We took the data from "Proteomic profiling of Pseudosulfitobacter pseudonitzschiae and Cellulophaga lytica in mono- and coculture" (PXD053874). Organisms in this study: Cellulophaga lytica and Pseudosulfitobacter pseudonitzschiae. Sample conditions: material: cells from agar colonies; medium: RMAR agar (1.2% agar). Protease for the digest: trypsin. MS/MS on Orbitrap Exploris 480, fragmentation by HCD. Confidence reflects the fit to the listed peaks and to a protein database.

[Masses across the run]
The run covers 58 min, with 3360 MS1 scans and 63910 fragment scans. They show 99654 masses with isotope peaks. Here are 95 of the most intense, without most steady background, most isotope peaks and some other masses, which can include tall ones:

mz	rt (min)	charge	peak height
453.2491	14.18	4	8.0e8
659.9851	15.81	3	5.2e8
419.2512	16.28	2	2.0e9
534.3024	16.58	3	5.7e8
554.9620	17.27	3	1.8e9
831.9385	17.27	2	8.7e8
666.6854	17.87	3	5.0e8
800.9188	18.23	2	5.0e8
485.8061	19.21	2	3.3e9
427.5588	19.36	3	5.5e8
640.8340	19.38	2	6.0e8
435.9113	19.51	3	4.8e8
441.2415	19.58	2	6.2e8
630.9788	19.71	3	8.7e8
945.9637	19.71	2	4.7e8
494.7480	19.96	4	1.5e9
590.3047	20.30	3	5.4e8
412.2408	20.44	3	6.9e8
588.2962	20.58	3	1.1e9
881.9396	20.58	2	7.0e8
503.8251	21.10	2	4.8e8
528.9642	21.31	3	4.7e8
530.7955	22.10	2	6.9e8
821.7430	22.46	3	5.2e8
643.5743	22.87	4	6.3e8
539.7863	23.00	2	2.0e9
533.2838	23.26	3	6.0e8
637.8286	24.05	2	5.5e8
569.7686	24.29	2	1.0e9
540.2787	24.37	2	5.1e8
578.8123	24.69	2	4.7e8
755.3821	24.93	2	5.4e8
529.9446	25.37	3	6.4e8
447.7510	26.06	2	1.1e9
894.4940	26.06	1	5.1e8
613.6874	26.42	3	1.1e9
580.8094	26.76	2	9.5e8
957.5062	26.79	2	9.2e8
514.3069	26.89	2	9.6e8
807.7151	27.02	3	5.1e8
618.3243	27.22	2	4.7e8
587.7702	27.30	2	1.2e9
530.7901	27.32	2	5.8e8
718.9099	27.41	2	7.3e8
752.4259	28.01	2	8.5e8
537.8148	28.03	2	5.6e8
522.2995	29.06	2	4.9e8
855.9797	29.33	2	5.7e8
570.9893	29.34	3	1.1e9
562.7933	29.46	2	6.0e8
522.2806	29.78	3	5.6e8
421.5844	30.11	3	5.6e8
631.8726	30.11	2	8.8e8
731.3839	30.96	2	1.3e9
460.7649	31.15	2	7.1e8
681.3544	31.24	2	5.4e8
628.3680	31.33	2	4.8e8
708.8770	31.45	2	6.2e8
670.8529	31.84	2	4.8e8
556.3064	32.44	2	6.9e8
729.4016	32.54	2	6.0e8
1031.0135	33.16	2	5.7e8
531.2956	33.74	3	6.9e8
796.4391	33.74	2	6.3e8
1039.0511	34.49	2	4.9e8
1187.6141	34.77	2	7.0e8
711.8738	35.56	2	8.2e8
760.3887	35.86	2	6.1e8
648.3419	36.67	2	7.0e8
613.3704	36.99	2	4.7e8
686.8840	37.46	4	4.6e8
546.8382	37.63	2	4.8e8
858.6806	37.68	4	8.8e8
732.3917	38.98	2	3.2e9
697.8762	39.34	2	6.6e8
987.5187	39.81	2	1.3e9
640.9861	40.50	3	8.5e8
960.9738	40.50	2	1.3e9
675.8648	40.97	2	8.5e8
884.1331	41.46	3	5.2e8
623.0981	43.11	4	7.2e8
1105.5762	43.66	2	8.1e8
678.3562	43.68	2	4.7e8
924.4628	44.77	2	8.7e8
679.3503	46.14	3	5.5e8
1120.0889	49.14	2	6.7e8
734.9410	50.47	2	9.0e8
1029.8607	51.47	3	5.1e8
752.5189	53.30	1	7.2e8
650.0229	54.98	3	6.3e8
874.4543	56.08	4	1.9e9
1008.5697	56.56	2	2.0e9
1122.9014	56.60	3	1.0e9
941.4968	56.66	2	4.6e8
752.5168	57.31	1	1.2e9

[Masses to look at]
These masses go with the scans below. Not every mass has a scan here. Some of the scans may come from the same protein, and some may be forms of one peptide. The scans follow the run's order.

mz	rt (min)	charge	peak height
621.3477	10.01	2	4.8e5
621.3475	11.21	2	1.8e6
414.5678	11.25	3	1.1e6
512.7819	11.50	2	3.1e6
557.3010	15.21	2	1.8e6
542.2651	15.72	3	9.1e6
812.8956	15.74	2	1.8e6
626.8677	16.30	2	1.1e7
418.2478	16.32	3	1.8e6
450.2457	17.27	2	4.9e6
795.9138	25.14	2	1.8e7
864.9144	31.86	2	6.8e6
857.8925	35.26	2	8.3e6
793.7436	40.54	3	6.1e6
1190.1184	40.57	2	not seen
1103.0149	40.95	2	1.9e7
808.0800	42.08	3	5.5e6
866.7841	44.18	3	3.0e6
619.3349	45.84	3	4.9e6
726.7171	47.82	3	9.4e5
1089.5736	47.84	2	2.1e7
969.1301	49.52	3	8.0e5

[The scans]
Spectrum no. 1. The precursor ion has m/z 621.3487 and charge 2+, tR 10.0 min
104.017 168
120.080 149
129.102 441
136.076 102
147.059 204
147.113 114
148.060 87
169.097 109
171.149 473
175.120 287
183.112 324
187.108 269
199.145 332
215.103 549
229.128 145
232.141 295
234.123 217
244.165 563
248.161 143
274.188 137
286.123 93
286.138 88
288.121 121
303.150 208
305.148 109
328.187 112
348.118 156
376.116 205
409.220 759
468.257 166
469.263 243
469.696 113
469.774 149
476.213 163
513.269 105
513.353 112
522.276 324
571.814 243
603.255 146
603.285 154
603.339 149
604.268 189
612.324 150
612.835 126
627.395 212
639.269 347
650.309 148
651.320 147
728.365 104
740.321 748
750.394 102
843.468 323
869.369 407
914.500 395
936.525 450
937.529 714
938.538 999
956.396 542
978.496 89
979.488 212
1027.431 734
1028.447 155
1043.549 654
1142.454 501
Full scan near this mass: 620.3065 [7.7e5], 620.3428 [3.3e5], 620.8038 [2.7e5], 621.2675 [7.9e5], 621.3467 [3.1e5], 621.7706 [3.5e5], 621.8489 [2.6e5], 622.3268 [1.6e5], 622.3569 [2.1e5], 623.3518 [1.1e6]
Explained peaks: y1 at 147.113 | y4 at 513.353 | y5 at 627.395 | y7 at 843.468 | y8 at 914.500 | y9 at 1043.549 | y9²⁺ at 522.276 | y10²⁺ at 571.814 | b2 at 199.145 | b3 at 328.187 | y1-H2O at 129.102 | y9-H2O²⁺ at 513.269 | a2 at 171.149 | parent-NH3²⁺ at 612.835 | int. EAS at 288.121
Plausible peptides:
  VVEASENPIRK	0.99
Source protein: UDP-N-acetylmuramate--L-alanine ligase (Celly_2122, F0REG8)

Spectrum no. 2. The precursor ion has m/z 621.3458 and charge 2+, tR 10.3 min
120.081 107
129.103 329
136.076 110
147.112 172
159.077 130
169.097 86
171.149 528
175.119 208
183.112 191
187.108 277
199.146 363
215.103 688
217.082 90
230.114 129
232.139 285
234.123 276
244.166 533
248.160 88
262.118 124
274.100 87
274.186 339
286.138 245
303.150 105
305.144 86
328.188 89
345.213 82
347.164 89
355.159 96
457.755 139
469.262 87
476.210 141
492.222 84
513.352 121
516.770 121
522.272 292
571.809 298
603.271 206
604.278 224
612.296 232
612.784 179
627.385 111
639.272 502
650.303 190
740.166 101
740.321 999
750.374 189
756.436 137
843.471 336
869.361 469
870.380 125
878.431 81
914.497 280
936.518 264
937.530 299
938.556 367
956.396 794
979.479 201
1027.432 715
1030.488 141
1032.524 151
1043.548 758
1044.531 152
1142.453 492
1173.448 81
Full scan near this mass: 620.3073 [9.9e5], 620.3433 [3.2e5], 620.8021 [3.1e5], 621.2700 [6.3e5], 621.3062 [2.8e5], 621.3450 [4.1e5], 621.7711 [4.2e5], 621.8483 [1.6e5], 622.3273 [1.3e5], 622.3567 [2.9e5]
Same precursor as scan 1 and at about the same time. Recurring here: that scan's y1, y4, y5, y7, y8, y9, y9²⁺ and y10²⁺.
Explained peaks: y1 at 147.112 | y4 at 513.352 | y5 at 627.385 | y6 at 756.436 | y7 at 843.471 | y8 at 914.497 | y8²⁺ at 457.755 | y9 at 1043.548 | y9²⁺ at 522.272 | y10²⁺ at 571.809 | b2 at 199.146 | b3 at 328.188 | y1-H2O at 129.103 | a2 at 171.149
Plausible peptides:
  VVEASENPIRK	0.99
Source protein: UDP-N-acetylmuramate--L-alanine ligase (Celly_2122, F0REG8)

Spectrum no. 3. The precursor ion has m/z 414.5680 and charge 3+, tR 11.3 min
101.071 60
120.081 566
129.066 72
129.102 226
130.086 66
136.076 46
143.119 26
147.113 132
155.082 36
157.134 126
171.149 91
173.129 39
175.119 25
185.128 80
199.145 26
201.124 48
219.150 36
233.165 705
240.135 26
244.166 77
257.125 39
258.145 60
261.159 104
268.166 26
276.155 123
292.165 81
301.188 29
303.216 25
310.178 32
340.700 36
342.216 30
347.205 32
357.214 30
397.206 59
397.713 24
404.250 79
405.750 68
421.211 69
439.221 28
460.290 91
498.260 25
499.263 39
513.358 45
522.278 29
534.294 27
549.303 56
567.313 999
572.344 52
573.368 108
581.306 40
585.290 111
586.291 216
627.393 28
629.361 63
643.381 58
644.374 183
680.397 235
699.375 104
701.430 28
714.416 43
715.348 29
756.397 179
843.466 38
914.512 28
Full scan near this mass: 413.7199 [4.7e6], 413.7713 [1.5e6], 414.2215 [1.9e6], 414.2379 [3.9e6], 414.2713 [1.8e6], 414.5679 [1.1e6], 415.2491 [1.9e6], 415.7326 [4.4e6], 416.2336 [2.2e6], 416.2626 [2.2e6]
Same neutral mass as scan 1, in a different charge state. Shared peaks include that scan's b2, y1, y4, y5, y7, y8 and y9²⁺.
Explained peaks: y1 at 147.113 | y2 at 303.216 | y4 at 513.358 | y5 at 627.393 | y7 at 843.466 | y8 at 914.512 | y9²⁺ at 522.278 | b2 at 199.145 | y1-H2O at 129.102 | y1-NH3 at 130.086 | b3-H2O at 310.178 | a2 at 171.149
Plausible peptides:
  VVEASENPIRK	0.90
Source protein: UDP-N-acetylmuramate--L-alanine ligase (Celly_2122, F0REG8)

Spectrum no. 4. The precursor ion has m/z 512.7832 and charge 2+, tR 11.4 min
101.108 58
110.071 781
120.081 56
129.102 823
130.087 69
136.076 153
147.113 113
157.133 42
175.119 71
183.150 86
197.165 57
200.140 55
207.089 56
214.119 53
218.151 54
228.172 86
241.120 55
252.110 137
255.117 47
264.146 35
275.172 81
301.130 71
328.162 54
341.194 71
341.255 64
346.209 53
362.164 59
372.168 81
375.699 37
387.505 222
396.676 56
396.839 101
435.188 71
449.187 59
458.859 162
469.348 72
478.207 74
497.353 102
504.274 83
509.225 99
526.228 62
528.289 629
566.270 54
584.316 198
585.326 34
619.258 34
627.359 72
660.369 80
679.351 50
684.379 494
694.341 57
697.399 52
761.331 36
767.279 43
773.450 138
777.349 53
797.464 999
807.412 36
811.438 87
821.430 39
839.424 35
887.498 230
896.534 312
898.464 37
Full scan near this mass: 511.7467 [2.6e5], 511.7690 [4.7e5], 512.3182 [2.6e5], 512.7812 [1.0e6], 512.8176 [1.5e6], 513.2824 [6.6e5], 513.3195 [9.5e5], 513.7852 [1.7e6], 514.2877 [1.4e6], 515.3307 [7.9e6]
Explained peaks: y1 at 147.113 | y2 at 218.151 | y3 at 275.172 | y4 at 346.209 | y7 at 660.369 | y8 at 773.450 | y9 at 887.498 | b2 at 252.110 | b5 at 566.270 | b6 at 679.351 | b7²⁺ at 375.699 | b8 at 807.412 | y1-H2O at 129.102 | y1-NH3 at 130.087 | y2-H2O at 200.140 | parent-NH3²⁺ at 504.274 | imm(K) at 101.108 | imm(H) at 110.071
Plausible peptides:
  HNLSNLAGAK	0.99
Source protein: UDP-N-acetylmuramate--L-alanine ligase (Celly_2122, F0REG8)
Another precursor seems to contribute: KVIGVPAGQR/2 at m/z 512.82, with y1 at 175.119 | b2 at 228.172 | b3 at 341.255 | y5 at 528.289 | y6 at 627.359 | y7 at 684.379 | y8 at 797.464 | y9 at 896.534

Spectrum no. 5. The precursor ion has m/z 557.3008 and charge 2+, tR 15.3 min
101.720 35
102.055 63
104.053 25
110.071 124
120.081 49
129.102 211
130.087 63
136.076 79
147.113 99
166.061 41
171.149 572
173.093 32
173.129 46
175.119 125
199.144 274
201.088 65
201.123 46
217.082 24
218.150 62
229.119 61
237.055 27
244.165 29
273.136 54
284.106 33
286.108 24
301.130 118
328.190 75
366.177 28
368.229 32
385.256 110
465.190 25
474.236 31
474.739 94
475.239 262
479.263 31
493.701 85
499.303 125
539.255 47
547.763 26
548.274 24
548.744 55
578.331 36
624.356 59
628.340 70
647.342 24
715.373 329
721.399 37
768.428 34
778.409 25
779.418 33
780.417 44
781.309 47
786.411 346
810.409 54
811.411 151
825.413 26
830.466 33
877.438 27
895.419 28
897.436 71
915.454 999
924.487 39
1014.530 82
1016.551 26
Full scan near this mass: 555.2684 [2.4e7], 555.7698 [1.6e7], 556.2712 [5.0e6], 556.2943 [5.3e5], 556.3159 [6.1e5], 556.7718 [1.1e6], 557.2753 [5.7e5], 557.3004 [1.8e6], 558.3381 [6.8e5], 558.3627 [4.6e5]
Relative to scan 2, the neutral mass is about 128.09 Da lighter. Shared peaks include scan 2's b2 and b3. Moved by the same mass: that scan's y4 to 385.256 (y3 here), y5 to 499.303 (y4 here), y6 to 628.340 (y5 here), y7 to 715.373 (y6 here), y8 to 786.411 (y7 here).
Explained peaks: y1 at 175.119 | y3 at 385.256 | y4 at 499.303 | y5 at 628.340 | y6 at 715.373 | y7 at 786.411 | y8 at 915.454 | y9 at 1014.530 | b2 at 199.144 | b3 at 328.190 | y3-NH3 at 368.229 | y8-H2O at 897.436 | a2 at 171.149 | int. EA-CO at 173.093 | int. EA at 201.088 | int. VE-CO at 201.123 | int. SE at 217.082 | int. VE at 229.119 | imm(E) at 102.055
Plausible peptides:
  VVEASENPIR	0.99
Source protein: UDP-N-acetylmuramate--L-alanine ligase (Celly_2122, F0REG8)

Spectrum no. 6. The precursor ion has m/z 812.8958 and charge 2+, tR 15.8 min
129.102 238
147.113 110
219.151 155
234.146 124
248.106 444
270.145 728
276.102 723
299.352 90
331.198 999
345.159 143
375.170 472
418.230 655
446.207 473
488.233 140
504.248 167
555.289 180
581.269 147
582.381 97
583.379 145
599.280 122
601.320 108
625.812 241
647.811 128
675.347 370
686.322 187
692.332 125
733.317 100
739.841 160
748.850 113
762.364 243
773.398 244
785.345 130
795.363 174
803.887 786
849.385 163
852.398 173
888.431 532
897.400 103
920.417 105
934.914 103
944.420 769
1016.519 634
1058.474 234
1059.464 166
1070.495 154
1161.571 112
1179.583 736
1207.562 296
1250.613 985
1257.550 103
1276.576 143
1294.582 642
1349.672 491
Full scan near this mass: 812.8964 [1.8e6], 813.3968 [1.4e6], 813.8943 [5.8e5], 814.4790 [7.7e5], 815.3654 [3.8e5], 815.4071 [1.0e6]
Explained peaks: y1 at 147.113 | y2 at 234.146 | y3 at 331.198 | y4 at 418.230 | y5 at 555.289 | y7 at 773.398 | y8 at 888.431 | y9 at 1016.519 | y10 at 1179.583 | y11 at 1250.613 | y11²⁺ at 625.812 | y12 at 1349.672 | y12²⁺ at 675.347 | y13²⁺ at 762.364 | b2 at 276.102 | b3 at 375.170 | b4 at 446.207 | b7 at 852.398 | b9 at 1070.495 | b10 at 1207.562 | b11 at 1294.582 | b13²⁺ at 739.841 | y1-H2O at 129.102 | y10-H2O at 1161.571 | b11-H2O at 1276.576 | a2 at 248.106 | parent-H2O²⁺ at 803.887 | int. C[+71.0371]VA at 345.159
Plausible peptides:
  TC[+71.0371]VAYKDFAHSPSK	0.90
Source protein: UDP-N-acetylmuramate--L-alanine ligase (Celly_2122, F0REG8)

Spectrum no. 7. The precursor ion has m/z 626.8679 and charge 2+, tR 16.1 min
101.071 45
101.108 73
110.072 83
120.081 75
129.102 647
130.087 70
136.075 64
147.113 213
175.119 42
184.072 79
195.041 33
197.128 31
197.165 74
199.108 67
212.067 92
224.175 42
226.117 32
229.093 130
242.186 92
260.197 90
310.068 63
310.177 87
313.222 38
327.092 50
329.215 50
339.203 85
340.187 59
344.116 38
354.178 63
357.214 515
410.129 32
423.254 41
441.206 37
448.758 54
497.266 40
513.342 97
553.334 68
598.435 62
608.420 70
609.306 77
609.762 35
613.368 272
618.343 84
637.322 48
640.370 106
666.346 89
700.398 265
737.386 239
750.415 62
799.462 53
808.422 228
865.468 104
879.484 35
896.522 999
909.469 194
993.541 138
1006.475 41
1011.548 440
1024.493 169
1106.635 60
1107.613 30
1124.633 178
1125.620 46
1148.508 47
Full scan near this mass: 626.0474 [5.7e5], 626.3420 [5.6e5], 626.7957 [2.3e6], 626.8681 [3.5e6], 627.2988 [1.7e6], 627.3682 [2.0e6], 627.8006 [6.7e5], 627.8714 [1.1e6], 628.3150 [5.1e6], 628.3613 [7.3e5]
Explained peaks: y1 at 147.113 | y2 at 260.197 | y5 at 613.368 | y6 at 700.398 | y7 at 799.462 | y8 at 896.522 | y8²⁺ at 448.758 | y9 at 1011.548 | y10 at 1124.633 | b2 at 242.186 | b3 at 357.214 | b5 at 553.334 | b6 at 640.370 | b8 at 865.468 | b9 at 993.541 | b9²⁺ at 497.266 | y1-H2O at 129.102 | y1-NH3 at 130.087 | y8-NH3 at 879.484 | y10-NH3 at 1107.613 | b2-H2O at 224.175 | b3-H2O at 339.203 | b3-NH3 at 340.187 | a1 at 101.108 | a3 at 329.215 | int. PV at 197.128 | int. PQ at 226.117 | int. PQQ at 354.178 | imm(Q) at 101.071
Plausible peptides:
  KLDPVSPQQIK	0.99
Source protein: UDP-N-acetylmuramate--L-alanine ligase (Celly_2122, F0REG8)
Another precursor seems to contribute: NNDTAANELYK/2 at m/z 626.80, with b2 at 229.093 | y2 at 310.177 | y5 at 666.346 | y6 at 737.386 | y7 at 808.422 | y8 at 909.469 | y9 at 1024.493

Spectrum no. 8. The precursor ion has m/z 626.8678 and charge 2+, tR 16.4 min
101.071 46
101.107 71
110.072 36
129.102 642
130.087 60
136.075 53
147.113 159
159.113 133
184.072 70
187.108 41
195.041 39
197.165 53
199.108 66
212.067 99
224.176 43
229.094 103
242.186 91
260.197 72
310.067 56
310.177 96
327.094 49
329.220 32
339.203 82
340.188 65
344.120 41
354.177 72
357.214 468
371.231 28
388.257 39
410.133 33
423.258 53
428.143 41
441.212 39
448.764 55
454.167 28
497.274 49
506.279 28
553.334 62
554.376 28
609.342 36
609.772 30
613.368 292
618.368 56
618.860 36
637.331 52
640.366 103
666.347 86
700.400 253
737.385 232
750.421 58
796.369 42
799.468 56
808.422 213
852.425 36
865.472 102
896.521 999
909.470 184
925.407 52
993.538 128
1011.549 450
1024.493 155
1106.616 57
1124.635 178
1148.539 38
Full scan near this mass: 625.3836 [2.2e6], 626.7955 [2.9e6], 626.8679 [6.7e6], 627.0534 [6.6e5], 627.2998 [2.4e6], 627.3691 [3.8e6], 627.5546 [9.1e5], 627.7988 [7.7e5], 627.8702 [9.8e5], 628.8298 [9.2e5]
Same precursor as scan 7 and at about the same time. Shared peaks include that scan's y2, y5, y6, y7, y8, y8²⁺, y9 and y10.
Explained peaks: y1 at 147.113 | y2 at 260.197 | y3 at 388.257 | y5 at 613.368 | y6 at 700.400 | y7 at 799.468 | y8 at 896.521 | y8²⁺ at 448.764 | y9 at 1011.549 | y9²⁺ at 506.279 | y10 at 1124.635 | b2 at 242.186 | b3 at 357.214 | b5 at 553.334 | b6 at 640.366 | b8 at 865.472 | b9 at 993.538 | b9²⁺ at 497.274 | b10 at 1106.616 | y1-H2O at 129.102 | y1-NH3 at 130.087 | y3-NH3 at 371.231 | b2-H2O at 224.176 | b3-H2O at 339.203 | b3-NH3 at 340.188 | a1 at 101.107 | a3 at 329.220 | int. VS-CO at 159.113 | int. VS at 187.108 | int. PQQ at 354.177 | int. SPQQ at 441.212 | int. PVSPQQ at 637.331 | imm(Q) at 101.071
Plausible peptides:
  KLDPVSPQQIK	0.99
Source protein: UDP-N-acetylmuramate--L-alanine ligase (Celly_2122, F0REG8)
Another precursor seems to contribute: NNDTAANELYK/2 at m/z 626.80, with b2 at 229.094 | y2 at 310.177 | b3 at 344.120 | y3 at 423.258 | y5 at 666.347 | y6 at 737.385 | y7 at 808.422 | y8 at 909.470 | y9 at 1024.493

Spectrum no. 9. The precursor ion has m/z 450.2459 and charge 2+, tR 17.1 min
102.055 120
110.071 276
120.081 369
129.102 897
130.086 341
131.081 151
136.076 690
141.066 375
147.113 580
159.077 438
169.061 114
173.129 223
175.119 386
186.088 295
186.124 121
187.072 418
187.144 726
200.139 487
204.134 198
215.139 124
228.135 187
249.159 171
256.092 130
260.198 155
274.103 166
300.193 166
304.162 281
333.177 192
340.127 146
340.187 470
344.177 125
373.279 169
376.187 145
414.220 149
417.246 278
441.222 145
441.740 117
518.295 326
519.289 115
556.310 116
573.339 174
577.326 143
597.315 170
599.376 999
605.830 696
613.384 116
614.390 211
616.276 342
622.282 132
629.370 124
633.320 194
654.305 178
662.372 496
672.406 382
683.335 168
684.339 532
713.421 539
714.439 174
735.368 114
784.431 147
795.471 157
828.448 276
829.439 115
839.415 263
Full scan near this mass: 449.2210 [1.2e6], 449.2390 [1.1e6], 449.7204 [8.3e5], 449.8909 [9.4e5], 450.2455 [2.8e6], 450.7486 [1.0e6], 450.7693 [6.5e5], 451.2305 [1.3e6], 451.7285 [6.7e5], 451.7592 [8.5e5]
Explained peaks: y1 at 147.113 | y2 at 260.198 | y3 at 373.279 | y5 at 599.376 | y5²⁺ at 300.193 | y6 at 713.421 | y7 at 828.448 | b2 at 187.072 | y1-H2O at 129.102 | y1-NH3 at 130.086 | b2-H2O at 169.061 | b6-H2O at 622.282 | b7-H2O at 735.368 | a2 at 159.077 | int. PEL at 340.187 | imm(E) at 102.055
Plausible peptides:
  ADNPELLK	0.99
Source protein: UDP-N-acetylmuramate--L-alanine ligase (Celly_2122, F0REG8)

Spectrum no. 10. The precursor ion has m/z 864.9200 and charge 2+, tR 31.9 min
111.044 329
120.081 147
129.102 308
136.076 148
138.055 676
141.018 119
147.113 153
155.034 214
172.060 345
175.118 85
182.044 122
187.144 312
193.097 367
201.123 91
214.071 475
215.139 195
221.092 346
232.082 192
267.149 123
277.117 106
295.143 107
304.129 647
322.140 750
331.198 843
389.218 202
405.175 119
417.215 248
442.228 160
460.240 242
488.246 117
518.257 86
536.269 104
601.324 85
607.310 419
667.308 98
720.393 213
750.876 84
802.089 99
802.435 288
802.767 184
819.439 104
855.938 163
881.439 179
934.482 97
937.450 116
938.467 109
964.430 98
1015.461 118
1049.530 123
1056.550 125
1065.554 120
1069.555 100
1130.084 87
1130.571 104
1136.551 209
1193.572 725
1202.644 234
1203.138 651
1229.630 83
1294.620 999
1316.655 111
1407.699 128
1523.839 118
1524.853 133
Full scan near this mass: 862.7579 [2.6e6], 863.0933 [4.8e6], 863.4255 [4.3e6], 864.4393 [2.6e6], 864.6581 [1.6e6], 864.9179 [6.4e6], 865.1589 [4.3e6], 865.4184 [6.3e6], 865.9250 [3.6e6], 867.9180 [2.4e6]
Explained peaks: y1 at 147.113 | y3 at 331.198 | y4 at 460.240 | y5 at 607.310 | y6 at 720.393 | y8 at 934.482 | y10 at 1136.551 | y11 at 1193.572 | y12 at 1294.620 | y13 at 1407.699 | b2 at 221.092 | b3 at 322.140 | b5 at 536.269 | y1-H2O at 129.102 | y4-H2O at 442.228 | y7-NH3 at 802.435 | b3-H2O at 304.129 | b4-H2O at 417.215 | b5-H2O at 518.257 | a2 at 193.097 | int. TI-CO at 187.144 | int. TI at 215.139 | int. FE at 277.117 | imm(F) at 120.081 | imm(Y) at 136.076
Plausible peptides:
  GYTITGSDDVIFEPSK	0.99
Source protein: UDP-N-acetylmuramate--L-alanine ligase (Celly_2122, F0REG8)

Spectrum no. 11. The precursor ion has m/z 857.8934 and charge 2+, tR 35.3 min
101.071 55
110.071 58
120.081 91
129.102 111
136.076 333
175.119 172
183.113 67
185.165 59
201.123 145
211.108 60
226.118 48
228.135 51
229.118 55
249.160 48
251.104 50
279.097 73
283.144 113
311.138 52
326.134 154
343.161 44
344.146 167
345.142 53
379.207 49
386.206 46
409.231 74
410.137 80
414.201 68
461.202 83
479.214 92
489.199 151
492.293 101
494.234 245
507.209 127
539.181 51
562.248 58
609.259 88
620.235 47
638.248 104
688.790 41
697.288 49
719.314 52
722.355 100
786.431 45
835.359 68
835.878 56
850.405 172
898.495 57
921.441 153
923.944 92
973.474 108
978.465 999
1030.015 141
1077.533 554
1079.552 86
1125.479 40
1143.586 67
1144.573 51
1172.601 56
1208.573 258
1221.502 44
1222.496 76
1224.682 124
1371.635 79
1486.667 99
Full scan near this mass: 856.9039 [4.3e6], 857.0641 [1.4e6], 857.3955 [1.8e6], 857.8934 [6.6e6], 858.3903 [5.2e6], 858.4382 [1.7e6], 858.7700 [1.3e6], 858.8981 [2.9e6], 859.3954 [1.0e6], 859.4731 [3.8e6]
Explained peaks: y1 at 175.119 | y4 at 494.234 | y5 at 609.259 | y7 at 850.405 | y8 at 921.441 | y9 at 978.465 | y10 at 1077.533 | y11 at 1208.573 | y12 at 1371.635 | y13 at 1486.667 | b2 at 229.118 | b3 at 344.146 | b4 at 507.209 | b5 at 638.248 | b2-H2O at 211.108 | b3-H2O at 326.134 | b4-H2O at 489.199 | b5-H2O at 620.235 | a2 at 201.123 | a4 at 479.214 | int. VGA at 228.135 | int. DY-CO at 251.104 | int. DY at 279.097 | int. DYM at 410.137 | int. QLDG at 414.201 | imm(Q) at 101.071 | imm(F) at 120.081 | imm(Y) at 136.076
Plausible peptides:
  EVDYMVGAQLDGFDR	0.99
Source protein: UDP-N-acetylmuramate--L-alanine ligase (Celly_2122, F0REG8)

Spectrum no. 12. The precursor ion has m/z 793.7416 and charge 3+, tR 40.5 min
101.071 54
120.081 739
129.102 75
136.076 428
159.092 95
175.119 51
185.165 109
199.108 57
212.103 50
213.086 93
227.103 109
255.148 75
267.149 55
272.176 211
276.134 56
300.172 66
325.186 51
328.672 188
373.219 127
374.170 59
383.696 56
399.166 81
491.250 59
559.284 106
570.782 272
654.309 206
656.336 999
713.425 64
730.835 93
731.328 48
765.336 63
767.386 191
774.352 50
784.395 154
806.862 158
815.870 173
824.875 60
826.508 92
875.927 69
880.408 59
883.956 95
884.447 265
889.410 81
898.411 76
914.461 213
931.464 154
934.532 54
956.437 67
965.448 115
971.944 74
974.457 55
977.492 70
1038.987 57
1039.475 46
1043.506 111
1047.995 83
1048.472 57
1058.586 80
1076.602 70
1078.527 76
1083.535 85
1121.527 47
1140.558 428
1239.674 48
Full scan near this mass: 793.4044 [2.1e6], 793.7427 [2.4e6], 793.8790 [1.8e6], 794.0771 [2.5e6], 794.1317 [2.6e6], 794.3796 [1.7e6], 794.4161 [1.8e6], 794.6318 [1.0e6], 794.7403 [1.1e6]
Explained peaks: y4 at 491.250 | y5 at 654.309 | y6 at 767.386 | y7 at 914.461 | y8 at 1043.506 | y9 at 1140.558 | y9²⁺ at 570.782 | b7 at 713.425 | b8 at 826.508 | b10 at 1076.602 | b11 at 1239.674 | y1-H2O at 129.102 | y14-NH3²⁺ at 875.927 | b10-H2O at 1058.586 | int. PEF at 374.170 | imm(Q) at 101.071 | imm(F) at 120.081 | imm(Y) at 136.076
Plausible peptides:
  AKELGLTIYSYPEFLYEQSK	0.90
Source protein: UDP-N-acetylmuramate--L-alanine ligase (Celly_2122, F0REG8)
Another precursor seems to contribute: WLPNILTDHHEMGTNSTFFFQPGEPTR/4 at m/z 793.88, with y1 at 175.119 | b2 at 300.172 | y3 at 373.219 | y5 at 559.284 | y6 at 656.336 | y7 at 784.395 | y8 at 931.464 | y9 at 1078.527

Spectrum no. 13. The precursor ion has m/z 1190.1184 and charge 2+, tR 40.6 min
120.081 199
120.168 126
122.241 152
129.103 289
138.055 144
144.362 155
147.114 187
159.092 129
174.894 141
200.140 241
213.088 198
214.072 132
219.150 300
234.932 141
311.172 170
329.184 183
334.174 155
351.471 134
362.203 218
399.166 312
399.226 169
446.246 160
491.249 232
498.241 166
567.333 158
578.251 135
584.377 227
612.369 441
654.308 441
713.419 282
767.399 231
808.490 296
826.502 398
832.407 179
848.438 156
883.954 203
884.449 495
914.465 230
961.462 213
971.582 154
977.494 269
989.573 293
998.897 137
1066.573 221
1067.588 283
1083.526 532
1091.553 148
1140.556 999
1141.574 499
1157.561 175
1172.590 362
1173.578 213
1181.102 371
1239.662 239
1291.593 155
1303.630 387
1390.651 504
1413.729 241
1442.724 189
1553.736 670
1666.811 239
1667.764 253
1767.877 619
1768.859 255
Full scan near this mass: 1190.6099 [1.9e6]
The same neutral mass as scan 12, at another charge and at about the same time. Shared peaks include scan 12's b7, b8, b11, y4, y5, y6, y7 and y9.
Explained peaks: y1 at 147.114 | y3 at 362.203 | y4 at 491.249 | y5 at 654.308 | y6 at 767.399 | y7 at 914.465 | y9 at 1140.556 | y10 at 1303.630 | y11 at 1390.651 | y12 at 1553.736 | y13 at 1666.811 | y14 at 1767.877 | y14²⁺ at 884.449 | b2 at 200.140 | b3 at 329.184 | b6 at 612.369 | b7 at 713.419 | b8 at 826.502 | b9 at 989.573 | b11 at 1239.662 | y1-H2O at 129.103 | b3-H2O at 311.172 | b8-H2O at 808.490 | a6 at 584.377 | parent-H2O²⁺ at 1181.102 | imm(F) at 120.081
Plausible peptides:
  AKELGLTIYSYPEFLYEQSK	0.99
Source protein: UDP-N-acetylmuramate--L-alanine ligase (Celly_2122, F0REG8)

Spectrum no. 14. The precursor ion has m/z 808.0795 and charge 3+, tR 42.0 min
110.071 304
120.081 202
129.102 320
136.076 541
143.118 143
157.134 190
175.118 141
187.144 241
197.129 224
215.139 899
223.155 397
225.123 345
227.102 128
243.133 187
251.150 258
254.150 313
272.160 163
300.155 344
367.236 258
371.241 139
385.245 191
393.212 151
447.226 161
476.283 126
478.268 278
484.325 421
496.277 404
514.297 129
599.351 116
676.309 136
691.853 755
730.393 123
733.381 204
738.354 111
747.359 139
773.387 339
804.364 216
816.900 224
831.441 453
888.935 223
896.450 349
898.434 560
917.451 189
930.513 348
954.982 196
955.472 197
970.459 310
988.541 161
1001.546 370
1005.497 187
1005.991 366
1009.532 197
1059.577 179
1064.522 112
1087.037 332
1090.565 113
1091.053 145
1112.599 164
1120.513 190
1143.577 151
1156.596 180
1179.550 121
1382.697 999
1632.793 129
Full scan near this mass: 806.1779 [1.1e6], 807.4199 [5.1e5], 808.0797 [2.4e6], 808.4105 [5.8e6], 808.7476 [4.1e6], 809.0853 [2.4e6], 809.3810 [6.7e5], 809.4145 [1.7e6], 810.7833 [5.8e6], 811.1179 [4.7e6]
Explained peaks: y4 at 476.283 | y6 at 733.381 | y7 at 896.450 | y8 at 1009.532 | y9 at 1156.596 | y11 at 1382.697 | y11²⁺ at 691.853 | y12²⁺ at 773.387 | y13 at 1632.793 | y13²⁺ at 816.900 | y14²⁺ at 898.434 | y15²⁺ at 954.982 | y16²⁺ at 1005.497 | b2 at 243.133 | b3 at 300.155 | y1-H2O at 129.102 | y3-H2O at 371.241 | b2-H2O at 225.123 | b5-H2O at 496.277 | a2 at 215.139 | a3 at 272.160 | int. PE at 227.102 | int. LGLT at 385.245 | imm(F) at 120.081 | imm(Y) at 136.076 | y16²⁺ M+1 at 1005.991
Plausible peptides:
  ELGLTIYSYPEFLYEQSKNK	0.99
Source protein: UDP-N-acetylmuramate--L-alanine ligase (Celly_2122, F0REG8)

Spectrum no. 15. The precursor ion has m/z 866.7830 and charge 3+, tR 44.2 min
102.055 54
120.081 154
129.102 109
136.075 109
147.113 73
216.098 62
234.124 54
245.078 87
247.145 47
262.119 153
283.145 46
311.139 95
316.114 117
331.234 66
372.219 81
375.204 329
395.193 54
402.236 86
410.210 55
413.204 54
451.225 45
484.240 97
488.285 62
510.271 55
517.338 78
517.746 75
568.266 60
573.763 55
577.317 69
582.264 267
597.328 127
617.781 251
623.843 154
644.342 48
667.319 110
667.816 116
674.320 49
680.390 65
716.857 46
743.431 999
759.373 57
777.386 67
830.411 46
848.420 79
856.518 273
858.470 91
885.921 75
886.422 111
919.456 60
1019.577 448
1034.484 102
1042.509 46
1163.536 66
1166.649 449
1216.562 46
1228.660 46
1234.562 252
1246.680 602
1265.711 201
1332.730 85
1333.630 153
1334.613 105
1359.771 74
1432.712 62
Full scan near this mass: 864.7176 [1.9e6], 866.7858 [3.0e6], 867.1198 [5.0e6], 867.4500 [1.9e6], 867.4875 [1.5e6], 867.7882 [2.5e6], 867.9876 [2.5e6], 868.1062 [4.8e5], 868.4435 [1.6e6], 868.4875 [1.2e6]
Explained peaks: y1 at 147.113 | y3 at 331.234 | y5 at 517.338 | y7 at 743.431 | y7²⁺ at 372.219 | y8 at 856.518 | y9 at 1019.577 | y10 at 1166.649 | y11 at 1265.711 | b7 at 777.386 | b8 at 848.420 | b9 at 919.456 | b10 at 1034.484 | b10²⁺ at 517.746 | b11 at 1163.536 | b11²⁺ at 582.264 | b12 at 1234.562 | b12²⁺ at 617.781 | b13 at 1333.630 | b13²⁺ at 667.319 | b14 at 1432.712 | b14²⁺ at 716.857 | y1-H2O at 129.102 | b6-H2O at 644.342 | b7-H2O at 759.373 | b8-H2O at 830.411 | b9-H2O²⁺ at 451.225 | b11-NH3²⁺ at 573.763 | b12-H2O at 1216.562 | a1 at 102.055 | int. DE at 245.078 | int. VF at 247.145 | int. FY-CO at 283.145 | int. FY at 311.139 | int. ADE at 316.114 | int. VFY at 410.210 | int. PESV at 413.204 | int. PESVA at 484.240 | int. PESVAI at 597.328 | imm(F) at 120.081 | imm(Y) at 136.075 | b13²⁺ M+1 at 667.816
Plausible peptides:
  EYKGALDAADEAVVFYIPESVAIK	0.99
Source protein: UDP-N-acetylmuramate--L-alanine ligase (Celly_2122, F0REG8)

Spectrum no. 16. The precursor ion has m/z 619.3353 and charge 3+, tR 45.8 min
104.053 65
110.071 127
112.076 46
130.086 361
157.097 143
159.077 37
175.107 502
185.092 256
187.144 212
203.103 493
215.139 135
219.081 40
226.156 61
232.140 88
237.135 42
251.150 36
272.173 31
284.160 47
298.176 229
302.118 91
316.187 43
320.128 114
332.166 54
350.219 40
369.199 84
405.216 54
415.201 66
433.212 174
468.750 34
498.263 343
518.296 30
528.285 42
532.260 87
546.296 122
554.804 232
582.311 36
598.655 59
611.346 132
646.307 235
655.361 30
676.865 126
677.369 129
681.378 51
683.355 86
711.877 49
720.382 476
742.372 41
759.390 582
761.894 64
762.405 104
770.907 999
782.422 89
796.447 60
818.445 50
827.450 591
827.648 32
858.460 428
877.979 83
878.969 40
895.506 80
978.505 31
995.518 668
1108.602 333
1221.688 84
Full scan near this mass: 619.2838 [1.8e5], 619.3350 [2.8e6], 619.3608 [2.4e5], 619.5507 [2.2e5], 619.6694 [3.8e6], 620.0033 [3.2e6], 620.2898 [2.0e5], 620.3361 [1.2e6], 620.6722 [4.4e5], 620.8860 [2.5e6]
Explained peaks: y2 at 232.140 | y3 at 369.199 | y4 at 532.260 | y5 at 646.307 | y6 at 759.390 | y7 at 858.460 | y8 at 995.518 | y8²⁺ at 498.263 | y9 at 1108.602 | y9²⁺ at 554.804 | y10 at 1221.688 | y10²⁺ at 611.346 | y11²⁺ at 676.865 | y12²⁺ at 720.382 | y13²⁺ at 770.907 | y14²⁺ at 827.450 | y15²⁺ at 877.979 | b2 at 203.103 | b3 at 316.187 | y9-NH3²⁺ at 546.296 | y12-NH3²⁺ at 711.877 | y14-H2O²⁺ at 818.445 | b2-H2O at 185.092 | b3-H2O at 298.176 | a2 at 175.107 | int. TI-CO at 187.144 | int. TI at 215.139 | int. SM at 219.081 | int. HV at 237.135 | int. LH at 251.150 | int. TSM-H2O at 302.118 | int. TSM at 320.128 | int. SMI at 332.166 | int. LHV at 350.219 | int. ITSM at 433.212 | imm(M) at 104.053 | imm(H) at 110.071 | y11²⁺ M+1 at 677.369
Plausible peptides:
  TTITSMILHVLNYHGR	0.99
Source protein: UDP-N-acetylmuramate--L-alanine ligase (Celly_2122, F0REG8)

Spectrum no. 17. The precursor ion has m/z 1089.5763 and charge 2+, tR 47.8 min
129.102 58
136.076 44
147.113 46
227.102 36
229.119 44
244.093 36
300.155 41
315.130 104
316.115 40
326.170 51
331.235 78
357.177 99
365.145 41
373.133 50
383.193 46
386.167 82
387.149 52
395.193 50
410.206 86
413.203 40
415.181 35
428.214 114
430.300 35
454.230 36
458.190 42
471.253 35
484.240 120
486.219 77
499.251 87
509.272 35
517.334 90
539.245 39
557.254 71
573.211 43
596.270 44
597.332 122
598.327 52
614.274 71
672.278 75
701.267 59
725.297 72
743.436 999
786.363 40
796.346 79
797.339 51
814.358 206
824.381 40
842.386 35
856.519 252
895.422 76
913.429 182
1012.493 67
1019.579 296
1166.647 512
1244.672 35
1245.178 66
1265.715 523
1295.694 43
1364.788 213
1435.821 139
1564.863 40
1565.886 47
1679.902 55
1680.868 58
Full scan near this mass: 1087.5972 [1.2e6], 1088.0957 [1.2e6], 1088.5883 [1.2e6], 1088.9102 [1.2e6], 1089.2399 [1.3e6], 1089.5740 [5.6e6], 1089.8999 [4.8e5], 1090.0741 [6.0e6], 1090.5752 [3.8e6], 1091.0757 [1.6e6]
Relative to scan 15, this peptide measures about 420.19 Da lighter. The peaks in common include that scan's y1, y3, y5, y7, y8, y9, y10 and y11. Shifted by that mass: that scan's b12 to 814.358 (b9 here), b13 to 913.429 (b10 here).
Explained peaks: y1 at 147.113 | y3 at 331.235 | y4 at 430.300 | y5 at 517.334 | y7 at 743.436 | y8 at 856.519 | y9 at 1019.579 | y10 at 1166.647 | y11 at 1265.715 | y12 at 1364.788 | y13 at 1435.821 | y14 at 1564.863 | y15 at 1679.902 | b4 at 357.177 | b5 at 428.214 | b6 at 499.251 | b7 at 614.274 | b9 at 814.358 | b10 at 913.429 | b11 at 1012.493 | y1-H2O at 129.102 | b5-H2O at 410.206 | b7-H2O at 596.270 | b9-H2O at 796.346 | b10-H2O at 895.422 | a6 at 471.253 | a9 at 786.363 | int. PE at 227.102 | int. LD at 229.119 | int. ALD at 300.155 | int. ADE at 316.115 | int. DAAD at 373.133 | int. AADE at 387.149 | int. PESV at 413.203 | int. DEAV at 415.181 | int. PESVA at 484.240 | int. VVFY at 509.272 | imm(Y) at 136.076
Plausible peptides:
  GALDAADEAVVFYIPESVAIK	0.99
Source protein: UDP-N-acetylmuramate--L-alanine ligase (Celly_2122, F0REG8)

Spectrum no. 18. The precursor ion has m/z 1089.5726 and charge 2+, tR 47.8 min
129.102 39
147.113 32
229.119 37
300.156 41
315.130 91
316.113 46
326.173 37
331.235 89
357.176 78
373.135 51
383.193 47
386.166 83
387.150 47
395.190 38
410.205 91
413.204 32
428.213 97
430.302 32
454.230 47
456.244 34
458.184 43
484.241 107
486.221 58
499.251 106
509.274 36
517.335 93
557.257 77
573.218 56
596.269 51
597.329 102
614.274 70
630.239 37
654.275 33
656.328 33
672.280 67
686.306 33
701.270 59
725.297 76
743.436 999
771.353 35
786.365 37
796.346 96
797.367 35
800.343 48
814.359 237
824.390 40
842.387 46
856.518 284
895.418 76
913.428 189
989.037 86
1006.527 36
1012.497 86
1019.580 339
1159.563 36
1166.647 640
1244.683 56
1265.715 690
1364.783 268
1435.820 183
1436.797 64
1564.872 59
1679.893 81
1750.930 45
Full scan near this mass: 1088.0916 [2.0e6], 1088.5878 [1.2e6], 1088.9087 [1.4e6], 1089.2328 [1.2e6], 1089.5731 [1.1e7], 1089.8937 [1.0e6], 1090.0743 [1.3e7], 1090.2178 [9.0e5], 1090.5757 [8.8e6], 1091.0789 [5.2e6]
The same precursor as scan 17 and at about the same time. Recurring here: scan 17's y8, y9, y10, y11, y12, y13, y14 and y15.
Explained peaks: y1 at 147.113 | y3 at 331.235 | y4 at 430.302 | y5 at 517.335 | y7 at 743.436 | y8 at 856.518 | y9 at 1019.580 | y10 at 1166.647 | y11 at 1265.715 | y12 at 1364.783 | y13 at 1435.820 | y14 at 1564.872 | y15 at 1679.893 | y16 at 1750.930 | b4 at 357.176 | b5 at 428.213 | b6 at 499.251 | b7 at 614.274 | b9 at 814.359 | b10 at 913.428 | b11 at 1012.497 | b12 at 1159.563 | y1-H2O at 129.102 | b5-H2O at 410.205 | b7-H2O at 596.269 | b9-H2O at 796.346 | b10-H2O at 895.418 | a9 at 786.365 | int. LD at 229.119 | int. ALD at 300.156 | int. ADE at 316.113 | int. DAAD at 373.135 | int. AADE at 387.150 | int. PESV at 413.204 | int. PESVA at 484.241 | int. VVFY at 509.274 | int. PESVAI at 597.329
Plausible peptides:
  GALDAADEAVVFYIPESVAIK	0.99
Source protein: UDP-N-acetylmuramate--L-alanine ligase (Celly_2122, F0REG8)

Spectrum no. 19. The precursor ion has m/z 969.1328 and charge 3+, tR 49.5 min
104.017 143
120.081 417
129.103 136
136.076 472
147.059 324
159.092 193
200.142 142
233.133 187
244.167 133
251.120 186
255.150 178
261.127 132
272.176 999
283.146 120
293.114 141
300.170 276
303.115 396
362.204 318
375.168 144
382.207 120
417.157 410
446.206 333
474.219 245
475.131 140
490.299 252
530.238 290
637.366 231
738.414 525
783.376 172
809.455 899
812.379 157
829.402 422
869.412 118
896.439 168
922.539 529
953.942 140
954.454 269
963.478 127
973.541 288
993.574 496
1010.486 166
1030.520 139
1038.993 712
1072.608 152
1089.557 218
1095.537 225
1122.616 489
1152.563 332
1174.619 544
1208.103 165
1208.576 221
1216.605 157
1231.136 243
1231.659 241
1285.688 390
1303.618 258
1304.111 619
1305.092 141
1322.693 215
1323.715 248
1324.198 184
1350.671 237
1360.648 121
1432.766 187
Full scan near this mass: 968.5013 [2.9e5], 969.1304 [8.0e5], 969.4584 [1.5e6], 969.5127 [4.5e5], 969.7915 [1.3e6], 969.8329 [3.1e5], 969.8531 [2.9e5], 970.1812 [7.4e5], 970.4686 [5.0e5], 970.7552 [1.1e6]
Explained peaks: y4 at 362.204 | y5 at 490.299 | y6 at 637.366 | y7 at 738.414 | y8 at 809.455 | y9 at 922.539 | y10 at 993.574 | y11 at 1122.616 | y12 at 1285.688 | y13 at 1432.766 | y16²⁺ at 896.439 | y17²⁺ at 953.942 | y18²⁺ at 1010.486 | y19²⁺ at 1038.993 | y20²⁺ at 1095.537 | y21²⁺ at 1152.563 | y22²⁺ at 1216.605 | y23²⁺ at 1303.618 | b2 at 300.170 | b3 at 474.219 | b6 at 829.402 | y1-H2O at 129.103 | b6-NH3 at 812.379 | b7-NH3 at 869.412 | a2 at 272.176 | int. YE at 293.114 | int. C[+71.0371]Q at 303.115 | int. C[+71.0371]QN at 417.157 | int. DEDD at 475.131 | int. IC[+71.0371]QN at 530.238 | imm(F) at 120.081 | imm(Y) at 136.076 | imm(W) at 159.092 | y23²⁺ M+1 at 1304.111
Plausible peptides:
  WIC[+71.0371]QNIGIDEDDFYEAIATFKGASK	0.90
Source protein: UDP-N-acetylmuramate--L-alanine ligase (Celly_2122, F0REG8)

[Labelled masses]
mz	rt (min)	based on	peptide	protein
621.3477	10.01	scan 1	VVEASENPIRK	UDP-N-acetylmuramate--L-alanine ligase (F0REG8)
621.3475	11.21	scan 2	VVEASENPIRK	UDP-N-acetylmuramate--L-alanine ligase (F0REG8)
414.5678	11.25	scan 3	VVEASENPIRK	UDP-N-acetylmuramate--L-alanine ligase (F0REG8)
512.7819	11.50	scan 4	HNLSNLAGAK	UDP-N-acetylmuramate--L-alanine ligase (F0REG8)
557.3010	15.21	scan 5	VVEASENPIR	UDP-N-acetylmuramate--L-alanine ligase (F0REG8)
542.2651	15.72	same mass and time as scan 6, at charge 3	TC[+71.0371]VAYKDFAHSPSK	UDP-N-acetylmuramate--L-alanine ligase (F0REG8)
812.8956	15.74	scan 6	TC[+71.0371]VAYKDFAHSPSK	UDP-N-acetylmuramate--L-alanine ligase (F0REG8)
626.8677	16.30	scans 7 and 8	KLDPVSPQQIK	UDP-N-acetylmuramate--L-alanine ligase (F0REG8)
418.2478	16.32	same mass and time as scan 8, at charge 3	KLDPVSPQQIK	UDP-N-acetylmuramate--L-alanine ligase (F0REG8)
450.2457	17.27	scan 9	ADNPELLK	UDP-N-acetylmuramate--L-alanine ligase (F0REG8)
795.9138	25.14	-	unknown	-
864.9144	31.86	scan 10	GYTITGSDDVIFEPSK	UDP-N-acetylmuramate--L-alanine ligase (F0REG8)
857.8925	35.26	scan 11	EVDYMVGAQLDGFDR	UDP-N-acetylmuramate--L-alanine ligase (F0REG8)
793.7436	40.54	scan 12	AKELGLTIYSYPEFLYEQSK	UDP-N-acetylmuramate--L-alanine ligase (F0REG8)
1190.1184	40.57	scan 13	AKELGLTIYSYPEFLYEQSK	UDP-N-acetylmuramate--L-alanine ligase (F0REG8)
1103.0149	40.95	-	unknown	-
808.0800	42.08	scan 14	ELGLTIYSYPEFLYEQSKNK	UDP-N-acetylmuramate--L-alanine ligase (F0REG8)
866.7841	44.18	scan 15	EYKGALDAADEAVVFYIPESVAIK	UDP-N-acetylmuramate--L-alanine ligase (F0REG8)
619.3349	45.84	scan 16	TTITSMILHVLNYHGR	UDP-N-acetylmuramate--L-alanine ligase (F0REG8)
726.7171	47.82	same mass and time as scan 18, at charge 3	GALDAADEAVVFYIPESVAIK	UDP-N-acetylmuramate--L-alanine ligase (F0REG8)
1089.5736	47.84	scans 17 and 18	GALDAADEAVVFYIPESVAIK	UDP-N-acetylmuramate--L-alanine ligase (F0REG8)
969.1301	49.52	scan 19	WIC[+71.0371]QNIGIDEDDFYEAIATFKGASK	UDP-N-acetylmuramate--L-alanine ligase (F0REG8)

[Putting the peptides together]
- Scans 1, 2, 3, 4, 5, 6, 7, 8, 9, 10, 11, 12, 13, 14, 15, 16, 17, 18 and 19: 14 peptides of UDP-N-acetylmuramate--L-alanine ligase (Celly_2122, F0REG8). These scans cover residues 24-39, 74-103, 115-145, 230-240, 272-306, 316-329 and 365-399 of its 452 residues.